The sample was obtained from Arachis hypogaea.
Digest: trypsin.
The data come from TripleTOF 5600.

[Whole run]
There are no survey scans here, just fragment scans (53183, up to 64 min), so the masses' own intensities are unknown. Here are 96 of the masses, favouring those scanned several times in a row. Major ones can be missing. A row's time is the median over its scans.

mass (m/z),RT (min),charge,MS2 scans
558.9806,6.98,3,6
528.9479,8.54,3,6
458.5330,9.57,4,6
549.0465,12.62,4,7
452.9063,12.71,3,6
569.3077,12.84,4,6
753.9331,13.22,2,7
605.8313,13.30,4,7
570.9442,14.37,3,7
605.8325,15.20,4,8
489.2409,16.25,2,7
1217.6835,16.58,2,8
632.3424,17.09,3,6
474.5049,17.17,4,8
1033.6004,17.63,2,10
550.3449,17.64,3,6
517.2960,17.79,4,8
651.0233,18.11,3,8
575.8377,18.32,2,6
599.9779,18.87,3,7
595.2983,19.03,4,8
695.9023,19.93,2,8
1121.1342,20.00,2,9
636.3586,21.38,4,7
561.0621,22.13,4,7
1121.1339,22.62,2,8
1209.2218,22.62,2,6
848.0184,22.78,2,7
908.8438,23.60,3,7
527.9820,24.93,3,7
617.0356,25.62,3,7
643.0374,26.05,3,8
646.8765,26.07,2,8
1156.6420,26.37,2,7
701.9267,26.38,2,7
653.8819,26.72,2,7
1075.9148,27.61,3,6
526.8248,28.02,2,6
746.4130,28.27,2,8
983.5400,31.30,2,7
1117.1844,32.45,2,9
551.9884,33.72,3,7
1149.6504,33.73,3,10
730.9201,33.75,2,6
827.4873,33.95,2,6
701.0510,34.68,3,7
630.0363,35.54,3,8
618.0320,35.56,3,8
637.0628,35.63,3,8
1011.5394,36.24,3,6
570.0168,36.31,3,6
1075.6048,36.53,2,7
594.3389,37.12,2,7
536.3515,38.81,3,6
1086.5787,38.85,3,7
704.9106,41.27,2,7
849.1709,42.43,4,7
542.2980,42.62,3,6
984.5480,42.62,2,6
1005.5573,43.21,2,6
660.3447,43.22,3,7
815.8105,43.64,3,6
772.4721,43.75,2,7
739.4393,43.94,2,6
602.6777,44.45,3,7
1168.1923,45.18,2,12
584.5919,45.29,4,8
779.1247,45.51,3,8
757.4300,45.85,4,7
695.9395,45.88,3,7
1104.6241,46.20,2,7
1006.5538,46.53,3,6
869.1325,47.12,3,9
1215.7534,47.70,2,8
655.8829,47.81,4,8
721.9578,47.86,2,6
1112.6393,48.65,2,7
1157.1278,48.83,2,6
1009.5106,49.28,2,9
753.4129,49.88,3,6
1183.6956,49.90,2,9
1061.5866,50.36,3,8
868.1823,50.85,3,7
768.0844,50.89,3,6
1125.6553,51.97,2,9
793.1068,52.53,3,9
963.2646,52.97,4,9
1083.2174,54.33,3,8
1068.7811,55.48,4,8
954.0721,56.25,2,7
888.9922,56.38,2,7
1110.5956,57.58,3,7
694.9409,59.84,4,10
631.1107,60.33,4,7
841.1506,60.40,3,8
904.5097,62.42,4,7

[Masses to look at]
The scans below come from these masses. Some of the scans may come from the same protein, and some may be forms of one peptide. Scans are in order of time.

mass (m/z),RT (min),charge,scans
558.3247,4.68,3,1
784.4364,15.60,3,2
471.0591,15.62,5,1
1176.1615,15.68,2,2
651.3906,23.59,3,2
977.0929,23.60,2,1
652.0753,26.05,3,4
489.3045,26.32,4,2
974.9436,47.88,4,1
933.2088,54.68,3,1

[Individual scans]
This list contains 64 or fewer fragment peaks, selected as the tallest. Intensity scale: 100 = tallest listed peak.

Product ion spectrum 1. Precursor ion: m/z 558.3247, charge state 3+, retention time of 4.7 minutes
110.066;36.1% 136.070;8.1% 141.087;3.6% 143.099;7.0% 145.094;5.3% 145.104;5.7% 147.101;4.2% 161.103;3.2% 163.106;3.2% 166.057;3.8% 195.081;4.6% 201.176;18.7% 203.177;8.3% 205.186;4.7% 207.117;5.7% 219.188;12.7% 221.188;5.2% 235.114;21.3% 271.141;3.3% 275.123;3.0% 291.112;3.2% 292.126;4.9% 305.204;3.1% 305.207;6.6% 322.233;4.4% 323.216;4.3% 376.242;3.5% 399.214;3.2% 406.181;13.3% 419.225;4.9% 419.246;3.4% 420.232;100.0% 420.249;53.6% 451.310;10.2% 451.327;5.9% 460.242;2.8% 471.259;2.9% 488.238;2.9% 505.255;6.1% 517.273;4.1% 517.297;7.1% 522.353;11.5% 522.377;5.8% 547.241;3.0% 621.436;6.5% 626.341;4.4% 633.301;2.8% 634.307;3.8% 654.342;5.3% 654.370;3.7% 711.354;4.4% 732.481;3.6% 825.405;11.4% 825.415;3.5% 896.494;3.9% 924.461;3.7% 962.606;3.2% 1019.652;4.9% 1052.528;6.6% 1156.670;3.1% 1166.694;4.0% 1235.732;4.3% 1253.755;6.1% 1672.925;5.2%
Call: [iTRAQ8plex]-DPHGNVQVAK[iTRAQ8plex]
Reliability: 0.99
From: Pyrophosphate--fructose 6-phosphate 1-phosphotransferase subunit beta (PFP-BETA, A0A445EL27)
Fragment annotation:
m/z 420.232: b1
m/z 406.181: PHGN internal
m/z 522.353: y2
m/z 451.310: y1
m/z 517.297: b2
m/z 1052.528: b7
m/z 654.342: b3
m/z 825.415: b5
m/z 271.141: GNV internal
m/z 962.606: y6
m/z 1156.670: y8

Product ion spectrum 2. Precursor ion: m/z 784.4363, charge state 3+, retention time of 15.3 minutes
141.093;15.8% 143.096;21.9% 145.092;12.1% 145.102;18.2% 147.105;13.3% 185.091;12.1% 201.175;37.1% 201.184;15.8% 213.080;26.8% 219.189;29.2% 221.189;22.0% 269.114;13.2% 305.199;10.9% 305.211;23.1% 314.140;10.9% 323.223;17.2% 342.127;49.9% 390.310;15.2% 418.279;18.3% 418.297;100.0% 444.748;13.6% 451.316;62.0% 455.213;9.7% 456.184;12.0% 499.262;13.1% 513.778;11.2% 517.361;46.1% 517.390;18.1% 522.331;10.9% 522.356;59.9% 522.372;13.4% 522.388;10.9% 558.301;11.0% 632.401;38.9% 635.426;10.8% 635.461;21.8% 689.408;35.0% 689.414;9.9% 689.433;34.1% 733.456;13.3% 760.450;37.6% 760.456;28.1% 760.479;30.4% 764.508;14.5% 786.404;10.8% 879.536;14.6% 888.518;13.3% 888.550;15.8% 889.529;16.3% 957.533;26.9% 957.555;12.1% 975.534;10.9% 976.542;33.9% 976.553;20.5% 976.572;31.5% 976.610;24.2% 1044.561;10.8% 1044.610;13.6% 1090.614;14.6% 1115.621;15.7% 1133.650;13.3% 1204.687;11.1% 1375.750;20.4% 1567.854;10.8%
Call: [iTRAQ8plex]-IVDGAQSSAAGNPDEIAK[iTRAQ8plex]
Reliability: 0.99
From: Pyrophosphate--fructose 6-phosphate 1-phosphotransferase subunit beta (PFP-BETA, A0A445EL27)
Fragment annotation:
m/z 418.297: b1
m/z 451.316: y1
m/z 522.356: y2
m/z 342.127: PDE internal
m/z 517.361: b2
m/z 632.401: b3
m/z 760.450: b5
m/z 957.533: b7-H2O
m/z 305.211: whole tag
m/z 976.553: y6
m/z 1115.621: b9-H2O
m/z 1090.614: y7
m/z 888.518: b6
m/z 975.534: b7
m/z 1044.561: b8-H2O
m/z 689.414: b4
m/z 455.213: PDEI internal

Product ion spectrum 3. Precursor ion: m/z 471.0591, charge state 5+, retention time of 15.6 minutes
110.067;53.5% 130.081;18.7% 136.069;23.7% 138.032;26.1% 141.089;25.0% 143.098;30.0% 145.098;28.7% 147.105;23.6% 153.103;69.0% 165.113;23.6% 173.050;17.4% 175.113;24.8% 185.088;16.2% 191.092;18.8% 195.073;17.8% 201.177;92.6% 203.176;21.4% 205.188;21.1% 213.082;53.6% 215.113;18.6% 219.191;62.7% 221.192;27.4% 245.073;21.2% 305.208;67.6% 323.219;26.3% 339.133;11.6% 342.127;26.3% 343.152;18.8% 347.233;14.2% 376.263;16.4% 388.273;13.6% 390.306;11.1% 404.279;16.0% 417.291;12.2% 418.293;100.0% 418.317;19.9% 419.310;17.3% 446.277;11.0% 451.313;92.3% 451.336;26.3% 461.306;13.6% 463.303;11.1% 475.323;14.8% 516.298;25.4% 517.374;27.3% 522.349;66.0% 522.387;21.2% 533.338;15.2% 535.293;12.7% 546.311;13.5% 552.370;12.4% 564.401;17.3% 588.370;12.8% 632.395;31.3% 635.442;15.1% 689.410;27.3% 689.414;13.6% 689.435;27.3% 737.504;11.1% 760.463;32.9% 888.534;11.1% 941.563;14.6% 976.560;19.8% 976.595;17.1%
Same neutral mass as scan 2, at another charge and at about the same time. The peaks in common include scan 2's b1, b2, b3, b4, b5, y1, y2 and y6.
Call: [iTRAQ8plex]-IVDGAQSSAAGNPDEIAK[iTRAQ8plex]
Reliability: 0.99
From: Pyrophosphate--fructose 6-phosphate 1-phosphotransferase subunit beta (PFP-BETA, A0A445EL27)
Fragment annotation:
m/z 418.293: b1
m/z 451.313: y1
m/z 522.349: y2
m/z 760.463: b5
m/z 632.395: b3
m/z 517.374: b2
m/z 342.127: PDE internal
m/z 976.560: y6
m/z 635.442: y3
m/z 689.414: b4
m/z 390.306: a1

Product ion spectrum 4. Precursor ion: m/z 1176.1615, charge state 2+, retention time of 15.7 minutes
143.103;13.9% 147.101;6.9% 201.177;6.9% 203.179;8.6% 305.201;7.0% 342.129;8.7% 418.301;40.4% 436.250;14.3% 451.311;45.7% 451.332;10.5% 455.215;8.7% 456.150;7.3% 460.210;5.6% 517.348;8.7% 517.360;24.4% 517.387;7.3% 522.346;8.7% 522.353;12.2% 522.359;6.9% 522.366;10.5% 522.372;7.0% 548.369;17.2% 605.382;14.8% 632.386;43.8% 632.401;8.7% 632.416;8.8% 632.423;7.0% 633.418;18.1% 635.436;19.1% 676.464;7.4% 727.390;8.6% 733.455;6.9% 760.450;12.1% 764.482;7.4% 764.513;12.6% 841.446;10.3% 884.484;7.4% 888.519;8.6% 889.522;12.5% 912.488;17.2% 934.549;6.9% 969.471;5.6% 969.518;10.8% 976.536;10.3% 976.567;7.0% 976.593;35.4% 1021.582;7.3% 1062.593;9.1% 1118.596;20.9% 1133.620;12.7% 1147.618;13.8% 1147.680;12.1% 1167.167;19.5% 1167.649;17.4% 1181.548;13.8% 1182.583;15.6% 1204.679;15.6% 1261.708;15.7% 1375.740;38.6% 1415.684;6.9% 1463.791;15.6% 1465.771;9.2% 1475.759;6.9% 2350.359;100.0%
Same neutral mass as scan 2, at another charge and at about the same time. Shared peaks include scan 2's b1, b2, b3, b5, b6, y1, y2 and y6.
Call: [iTRAQ8plex]-IVDGAQSSAAGNPDEIAK[iTRAQ8plex]
Reliability: 0.99
From: Pyrophosphate--fructose 6-phosphate 1-phosphotransferase subunit beta (PFP-BETA, A0A445EL27)
Fragment annotation:
m/z 451.311: y1
m/z 632.386: b3
m/z 418.301: b1
m/z 517.360: b2
m/z 635.436: y3
m/z 1463.791: y12
m/z 1147.618: y8
m/z 1133.620: b9
m/z 522.353: y2
m/z 760.450: b5
m/z 1062.593: b8
m/z 342.129: PDE internal
m/z 455.215: PDEI internal
m/z 888.519: b6
m/z 764.482: y4
m/z 976.567: y6

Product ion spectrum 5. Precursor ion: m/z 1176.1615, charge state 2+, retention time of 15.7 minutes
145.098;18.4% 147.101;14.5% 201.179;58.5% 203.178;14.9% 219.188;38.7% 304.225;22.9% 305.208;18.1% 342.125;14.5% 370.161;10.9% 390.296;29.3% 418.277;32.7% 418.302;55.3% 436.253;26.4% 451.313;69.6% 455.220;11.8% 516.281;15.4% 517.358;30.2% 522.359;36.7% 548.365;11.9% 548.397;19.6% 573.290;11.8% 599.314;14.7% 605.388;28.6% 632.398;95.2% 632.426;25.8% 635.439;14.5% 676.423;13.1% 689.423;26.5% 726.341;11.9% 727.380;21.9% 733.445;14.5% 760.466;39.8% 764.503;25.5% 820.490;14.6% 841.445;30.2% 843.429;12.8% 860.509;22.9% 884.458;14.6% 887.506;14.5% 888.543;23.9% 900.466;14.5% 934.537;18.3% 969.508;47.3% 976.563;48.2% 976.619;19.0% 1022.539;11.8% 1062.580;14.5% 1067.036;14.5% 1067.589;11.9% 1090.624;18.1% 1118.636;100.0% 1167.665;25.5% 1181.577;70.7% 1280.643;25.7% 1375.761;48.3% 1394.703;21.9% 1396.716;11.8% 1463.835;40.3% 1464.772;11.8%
The same precursor as scan 4 and at about the same time. Recurring here: that scan's b2, b3, b5, b8, y1, y2, y3 and y6.
Call: [iTRAQ8plex]-IVDGAQSSAAGNPDEIAK[iTRAQ8plex]
Reliability: 0.99
From: Pyrophosphate--fructose 6-phosphate 1-phosphotransferase subunit beta (PFP-BETA, A0A445EL27)
Fragment annotation:
m/z 632.398: b3
m/z 451.313: y1
m/z 418.302: b1
m/z 976.563: y6
m/z 760.466: b5
m/z 522.359: y2
m/z 517.358: b2
m/z 390.296: a1
m/z 689.423: b4
m/z 1090.624: y7
m/z 1062.580: b8
m/z 635.439: y3
m/z 455.220: PDEI internal

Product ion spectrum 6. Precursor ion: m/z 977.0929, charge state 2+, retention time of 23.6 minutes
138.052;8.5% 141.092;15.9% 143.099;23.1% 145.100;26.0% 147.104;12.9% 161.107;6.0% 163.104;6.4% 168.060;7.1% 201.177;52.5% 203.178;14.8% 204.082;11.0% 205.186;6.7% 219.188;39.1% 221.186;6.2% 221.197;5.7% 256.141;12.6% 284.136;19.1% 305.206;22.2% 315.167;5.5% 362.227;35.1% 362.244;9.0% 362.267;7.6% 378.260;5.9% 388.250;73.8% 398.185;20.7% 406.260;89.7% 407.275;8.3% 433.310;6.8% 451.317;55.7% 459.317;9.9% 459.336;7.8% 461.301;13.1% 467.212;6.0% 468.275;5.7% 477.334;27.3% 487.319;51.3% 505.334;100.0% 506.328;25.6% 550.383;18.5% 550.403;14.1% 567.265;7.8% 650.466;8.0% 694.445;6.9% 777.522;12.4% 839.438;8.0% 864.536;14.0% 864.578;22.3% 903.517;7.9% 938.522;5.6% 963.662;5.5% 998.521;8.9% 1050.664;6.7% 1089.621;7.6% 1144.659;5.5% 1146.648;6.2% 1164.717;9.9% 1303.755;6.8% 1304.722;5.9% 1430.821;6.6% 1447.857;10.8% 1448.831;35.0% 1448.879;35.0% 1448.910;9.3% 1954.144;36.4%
Call: [iTRAQ8plex]-TVPWNSVSGAVVK[iTRAQ8plex] selected as M+1
Reliability: 0.95
From: Legume lectin domain-containing protein (Ahy_A09g041436, A0A445BCS4)
Fragment annotation:
m/z 505.334: b2
m/z 406.260: b1
m/z 451.317: y1
m/z 487.319: b2-H2O
m/z 477.334: a2
m/z 550.383: y2
m/z 864.536: y6
m/z 777.522: y5
m/z 433.310: y1-H2O
m/z 1050.664: y8
m/z 1430.821: y11-NH3
m/z 378.260: a1
m/z 315.167: VSGA internal

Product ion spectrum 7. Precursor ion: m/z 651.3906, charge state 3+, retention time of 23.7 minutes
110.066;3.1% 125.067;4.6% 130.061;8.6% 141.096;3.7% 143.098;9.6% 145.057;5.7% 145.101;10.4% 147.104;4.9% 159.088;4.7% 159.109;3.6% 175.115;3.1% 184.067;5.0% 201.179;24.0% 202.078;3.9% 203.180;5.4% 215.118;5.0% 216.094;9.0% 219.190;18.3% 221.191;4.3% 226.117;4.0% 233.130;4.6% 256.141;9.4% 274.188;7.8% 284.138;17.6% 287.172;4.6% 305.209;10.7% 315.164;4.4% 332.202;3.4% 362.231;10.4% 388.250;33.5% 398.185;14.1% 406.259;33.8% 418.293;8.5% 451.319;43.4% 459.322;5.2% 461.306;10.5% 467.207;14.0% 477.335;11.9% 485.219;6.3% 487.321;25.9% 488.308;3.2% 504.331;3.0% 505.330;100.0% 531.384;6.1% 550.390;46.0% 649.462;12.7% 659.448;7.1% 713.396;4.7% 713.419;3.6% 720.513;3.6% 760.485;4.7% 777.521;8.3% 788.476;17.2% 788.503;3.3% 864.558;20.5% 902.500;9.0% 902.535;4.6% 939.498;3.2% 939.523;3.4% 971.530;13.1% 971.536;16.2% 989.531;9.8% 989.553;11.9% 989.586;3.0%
Call: [iTRAQ8plex]-TVPWNSVSGAVVK[iTRAQ8plex]
Reliability: 0.99
From: Legume lectin domain-containing protein (Ahy_A09g041436, A0A445BCS4)
Fragment annotation:
m/z 505.330: b2
m/z 550.390: y2
m/z 451.319: y1
m/z 406.259: b1
m/z 487.321: b2-H2O
m/z 864.558: y6
m/z 284.138: PW internal
m/z 788.476: b4
m/z 398.185: PWN internal
m/z 971.530: b6-H2O
m/z 649.462: y3
m/z 477.335: a2
m/z 989.531: b6
m/z 902.500: b5
m/z 777.521: y5
m/z 485.219: PWNS internal
m/z 760.485: y5-NH3

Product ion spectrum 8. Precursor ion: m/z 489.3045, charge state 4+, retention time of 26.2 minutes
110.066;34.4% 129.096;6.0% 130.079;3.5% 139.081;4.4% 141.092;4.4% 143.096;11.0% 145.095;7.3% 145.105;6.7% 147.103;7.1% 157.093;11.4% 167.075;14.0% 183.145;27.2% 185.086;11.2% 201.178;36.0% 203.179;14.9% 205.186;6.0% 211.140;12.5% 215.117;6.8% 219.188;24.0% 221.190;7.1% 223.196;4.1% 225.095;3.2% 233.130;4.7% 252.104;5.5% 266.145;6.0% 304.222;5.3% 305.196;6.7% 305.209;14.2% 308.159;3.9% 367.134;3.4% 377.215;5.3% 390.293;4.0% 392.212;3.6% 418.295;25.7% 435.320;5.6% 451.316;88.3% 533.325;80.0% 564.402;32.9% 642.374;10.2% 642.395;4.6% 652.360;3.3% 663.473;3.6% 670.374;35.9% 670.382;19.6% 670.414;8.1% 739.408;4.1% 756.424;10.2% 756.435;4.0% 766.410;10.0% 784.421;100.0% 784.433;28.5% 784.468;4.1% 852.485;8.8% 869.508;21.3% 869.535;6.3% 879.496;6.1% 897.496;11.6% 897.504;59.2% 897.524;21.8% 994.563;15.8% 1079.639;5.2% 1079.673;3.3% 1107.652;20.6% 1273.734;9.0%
Call: [iTRAQ8plex]-IDHNLPLPSVLK[iTRAQ8plex]
Reliability: 0.99
From: Pyrophosphate--fructose 6-phosphate 1-phosphotransferase subunit beta (PFP-BETA, A0A445EL27)
Fragment annotation:
m/z 784.421: b4
m/z 451.316: y1
m/z 533.325: b2
m/z 897.504: b5
m/z 564.402: y2
m/z 418.295: b1
m/z 1107.652: b7
m/z 670.382: b3
m/z 994.563: b6
m/z 766.410: b4-H2O
m/z 1273.734: b9-H2O
m/z 879.496: b5-H2O
m/z 642.395: a3
m/z 756.435: a4
m/z 663.473: y3
m/z 367.134: DHN internal
m/z 652.360: b3-H2O

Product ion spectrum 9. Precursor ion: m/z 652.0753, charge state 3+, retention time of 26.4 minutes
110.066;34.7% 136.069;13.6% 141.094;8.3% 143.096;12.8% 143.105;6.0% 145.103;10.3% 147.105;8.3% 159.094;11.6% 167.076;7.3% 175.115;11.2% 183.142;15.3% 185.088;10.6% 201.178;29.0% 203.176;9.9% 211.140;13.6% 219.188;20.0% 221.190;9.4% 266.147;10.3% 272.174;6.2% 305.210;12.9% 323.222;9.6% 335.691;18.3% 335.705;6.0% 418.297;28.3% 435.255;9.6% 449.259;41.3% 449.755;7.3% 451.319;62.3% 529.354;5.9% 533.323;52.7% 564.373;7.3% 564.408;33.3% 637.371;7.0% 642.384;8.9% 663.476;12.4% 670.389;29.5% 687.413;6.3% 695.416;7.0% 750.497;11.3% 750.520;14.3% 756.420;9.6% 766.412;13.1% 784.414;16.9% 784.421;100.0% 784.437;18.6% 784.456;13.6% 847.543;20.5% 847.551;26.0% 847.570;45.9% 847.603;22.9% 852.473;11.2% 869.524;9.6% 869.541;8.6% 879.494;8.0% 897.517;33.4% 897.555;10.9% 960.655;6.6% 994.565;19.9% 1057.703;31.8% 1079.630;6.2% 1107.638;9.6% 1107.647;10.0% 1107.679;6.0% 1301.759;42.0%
The same neutral mass as scan 8, in a different charge state and at about the same time. Shared peaks include scan 8's b3, b4, b5, b6, b7, y1, y2 and y3.
Call: [iTRAQ8plex]-IDHNLPLPSVLK[iTRAQ8plex]
Reliability: 0.99
From: Pyrophosphate--fructose 6-phosphate 1-phosphotransferase subunit beta (PFP-BETA, A0A445EL27)
Fragment annotation:
m/z 784.421: b4
m/z 451.319: y1
m/z 533.323: b2
m/z 449.259: b5^2+
m/z 897.517: b5
m/z 564.408: y2
m/z 1057.703: y7
m/z 670.389: b3
m/z 418.297: b1
m/z 847.551: y5
m/z 994.565: b6
m/z 335.691: b3^2+
m/z 766.412: b4-H2O
m/z 663.476: y3
m/z 750.497: y4
m/z 1107.647: b7
m/z 642.384: a3
m/z 879.494: b5-H2O
m/z 637.371: b9-H2O^2+
m/z 960.655: y6
m/z 529.354: y7^2+

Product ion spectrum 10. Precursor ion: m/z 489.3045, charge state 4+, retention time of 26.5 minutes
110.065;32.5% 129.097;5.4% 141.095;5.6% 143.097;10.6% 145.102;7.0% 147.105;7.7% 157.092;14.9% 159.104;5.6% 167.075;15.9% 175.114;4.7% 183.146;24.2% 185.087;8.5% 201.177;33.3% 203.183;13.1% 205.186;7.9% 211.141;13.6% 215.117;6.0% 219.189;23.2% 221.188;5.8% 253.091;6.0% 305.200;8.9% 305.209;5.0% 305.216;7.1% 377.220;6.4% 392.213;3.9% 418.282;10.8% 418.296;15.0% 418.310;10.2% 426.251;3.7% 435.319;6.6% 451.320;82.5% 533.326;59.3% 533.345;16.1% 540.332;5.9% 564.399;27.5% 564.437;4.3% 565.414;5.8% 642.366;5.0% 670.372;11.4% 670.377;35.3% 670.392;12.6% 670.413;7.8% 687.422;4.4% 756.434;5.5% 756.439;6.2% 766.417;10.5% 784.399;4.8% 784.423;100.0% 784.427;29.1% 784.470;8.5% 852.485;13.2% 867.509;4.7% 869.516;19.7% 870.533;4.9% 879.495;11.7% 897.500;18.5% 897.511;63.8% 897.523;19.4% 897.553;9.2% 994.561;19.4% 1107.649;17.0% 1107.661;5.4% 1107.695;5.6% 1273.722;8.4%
Same precursor as scan 8 and at about the same time. The peaks in common include that scan's b2, b3, b4, b5, b6, b7, y1 and y2.
Call: [iTRAQ8plex]-IDHNLPLPSVLK[iTRAQ8plex]
Reliability: 0.99
From: Pyrophosphate--fructose 6-phosphate 1-phosphotransferase subunit beta (PFP-BETA, A0A445EL27)
Fragment annotation:
m/z 451.320: y1
m/z 897.511: b5
m/z 533.326: b2
m/z 670.377: b3
m/z 784.427: b4
m/z 564.399: y2
m/z 869.516: a5
m/z 994.561: b6
m/z 1107.649: b7
m/z 418.296: b1
m/z 879.495: b5-H2O
m/z 766.417: b4-H2O
m/z 1273.722: b9-H2O
m/z 756.434: a4

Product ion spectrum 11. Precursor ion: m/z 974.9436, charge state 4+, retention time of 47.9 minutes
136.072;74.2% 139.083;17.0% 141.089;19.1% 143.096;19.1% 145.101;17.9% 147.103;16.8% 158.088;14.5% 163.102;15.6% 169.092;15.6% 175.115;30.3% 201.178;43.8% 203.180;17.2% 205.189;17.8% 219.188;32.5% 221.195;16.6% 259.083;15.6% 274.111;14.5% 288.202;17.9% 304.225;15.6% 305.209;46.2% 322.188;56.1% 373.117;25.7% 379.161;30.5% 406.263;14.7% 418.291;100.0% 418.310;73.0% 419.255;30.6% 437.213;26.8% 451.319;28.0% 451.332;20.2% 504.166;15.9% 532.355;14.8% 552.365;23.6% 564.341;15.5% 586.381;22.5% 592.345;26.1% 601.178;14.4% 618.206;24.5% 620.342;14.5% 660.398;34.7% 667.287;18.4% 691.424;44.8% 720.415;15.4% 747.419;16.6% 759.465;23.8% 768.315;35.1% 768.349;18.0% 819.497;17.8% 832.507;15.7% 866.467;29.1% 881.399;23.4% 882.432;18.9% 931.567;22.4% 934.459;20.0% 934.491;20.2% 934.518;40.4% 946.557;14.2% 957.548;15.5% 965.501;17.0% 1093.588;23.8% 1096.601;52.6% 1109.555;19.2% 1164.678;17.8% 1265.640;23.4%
Call: [iTRAQ8plex]-LPAETGEDDDTGYDEC[Carbamidomethyl]IVPC[Carbamidomethyl]DMNLITDDDFR selected as M+1
Reliability: 0.55
Other candidates: [iTRAQ8plex]-LPAETGEDDDTGYDEC[Carbamidomethyl]IVPC[Carbamidomethyl]DMN[Deamidated]LITDDDFR [0.05]
Deamidation and a 13C precursor both add about 1 Da.
From: Peptidase C14 caspase domain-containing protein (Ahy_B01g056446, A0A445AYU9), if the peptide is right
Fragment annotation under the best match:
m/z 418.291: b1
m/z 322.188: y2
m/z 768.315: y6
m/z 437.213: y3
m/z 881.399: y7
m/z 586.381: b3

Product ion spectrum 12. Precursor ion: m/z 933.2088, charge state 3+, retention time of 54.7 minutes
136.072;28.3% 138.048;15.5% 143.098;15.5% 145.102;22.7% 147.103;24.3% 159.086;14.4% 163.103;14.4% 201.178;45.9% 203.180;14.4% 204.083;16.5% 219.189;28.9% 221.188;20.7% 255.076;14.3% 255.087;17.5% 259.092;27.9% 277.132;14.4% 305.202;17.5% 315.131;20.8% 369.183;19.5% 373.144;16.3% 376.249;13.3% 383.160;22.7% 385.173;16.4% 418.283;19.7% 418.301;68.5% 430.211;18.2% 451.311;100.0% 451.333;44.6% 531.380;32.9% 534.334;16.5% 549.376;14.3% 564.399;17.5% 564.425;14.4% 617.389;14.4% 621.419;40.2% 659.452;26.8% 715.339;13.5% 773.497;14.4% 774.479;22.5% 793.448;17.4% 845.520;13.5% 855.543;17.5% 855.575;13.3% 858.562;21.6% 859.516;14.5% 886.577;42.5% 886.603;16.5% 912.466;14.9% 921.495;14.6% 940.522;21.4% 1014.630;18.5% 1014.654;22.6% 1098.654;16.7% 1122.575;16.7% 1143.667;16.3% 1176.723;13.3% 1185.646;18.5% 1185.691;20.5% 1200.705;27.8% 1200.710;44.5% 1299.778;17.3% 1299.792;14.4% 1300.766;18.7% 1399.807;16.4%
Call: [iTRAQ8plex]-ILQNIQEGVVDVSNESFGIK[iTRAQ8plex]
Reliability: 0.99
From: Ras-related protein RABB1b (Ahy_A03g015146, A0A445DZL2)
Fragment annotation:
m/z 451.311: y1
m/z 418.301: b1
m/z 886.577: b5
m/z 621.419: y3
m/z 531.380: b2
m/z 1200.705: b8
m/z 659.452: b3
m/z 315.131: QEG internal
m/z 1185.646: y8
m/z 1014.630: b6
m/z 564.399: y2
m/z 1299.778: b9
m/z 1143.667: b7
m/z 773.497: b4

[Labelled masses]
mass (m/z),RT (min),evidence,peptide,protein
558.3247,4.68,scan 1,[iTRAQ8plex]-DPHGNVQVAK[iTRAQ8plex],PFP-BETA
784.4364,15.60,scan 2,[iTRAQ8plex]-IVDGAQSSAAGNPDEIAK[iTRAQ8plex],PFP-BETA
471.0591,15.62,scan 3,[iTRAQ8plex]-IVDGAQSSAAGNPDEIAK[iTRAQ8plex],PFP-BETA
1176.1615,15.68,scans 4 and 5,[iTRAQ8plex]-IVDGAQSSAAGNPDEIAK[iTRAQ8plex],PFP-BETA
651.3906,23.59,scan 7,[iTRAQ8plex]-TVPWNSVSGAVVK[iTRAQ8plex],Legume lectin domain-containing protein (A0A445BCS4)
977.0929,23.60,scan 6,[iTRAQ8plex]-TVPWNSVSGAVVK[iTRAQ8plex] selected as M+1,Legume lectin domain-containing protein (A0A445BCS4)
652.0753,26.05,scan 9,[iTRAQ8plex]-IDHNLPLPSVLK[iTRAQ8plex],PFP-BETA
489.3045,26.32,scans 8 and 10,[iTRAQ8plex]-IDHNLPLPSVLK[iTRAQ8plex],PFP-BETA
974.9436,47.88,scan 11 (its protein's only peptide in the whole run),[iTRAQ8plex]-LPAETGEDDDTGYDEC[Carbamidomethyl]IVPC[Carbamidomethyl]DMNLITDDDFR selected as M+1 (uncertain),"Peptidase C14 caspase domain-containing protein (A0A445AYU9), if the peptide is right (rests on one peptide)"
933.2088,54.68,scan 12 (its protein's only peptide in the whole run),[iTRAQ8plex]-ILQNIQEGVVDVSNESFGIK[iTRAQ8plex],Ras-related protein RABB1b (A0A445DZL2) (rests on one peptide)

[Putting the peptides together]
- Scans 1, 2, 3, 4, 5, 8, 9 and 10: 3 peptides of Pyrophosphate--fructose 6-phosphate 1-phosphotransferase subunit beta (PFP-BETA, A0A445EL27). These scans cover residues 37-48, 53-70 and 395-404 of its 568 residues.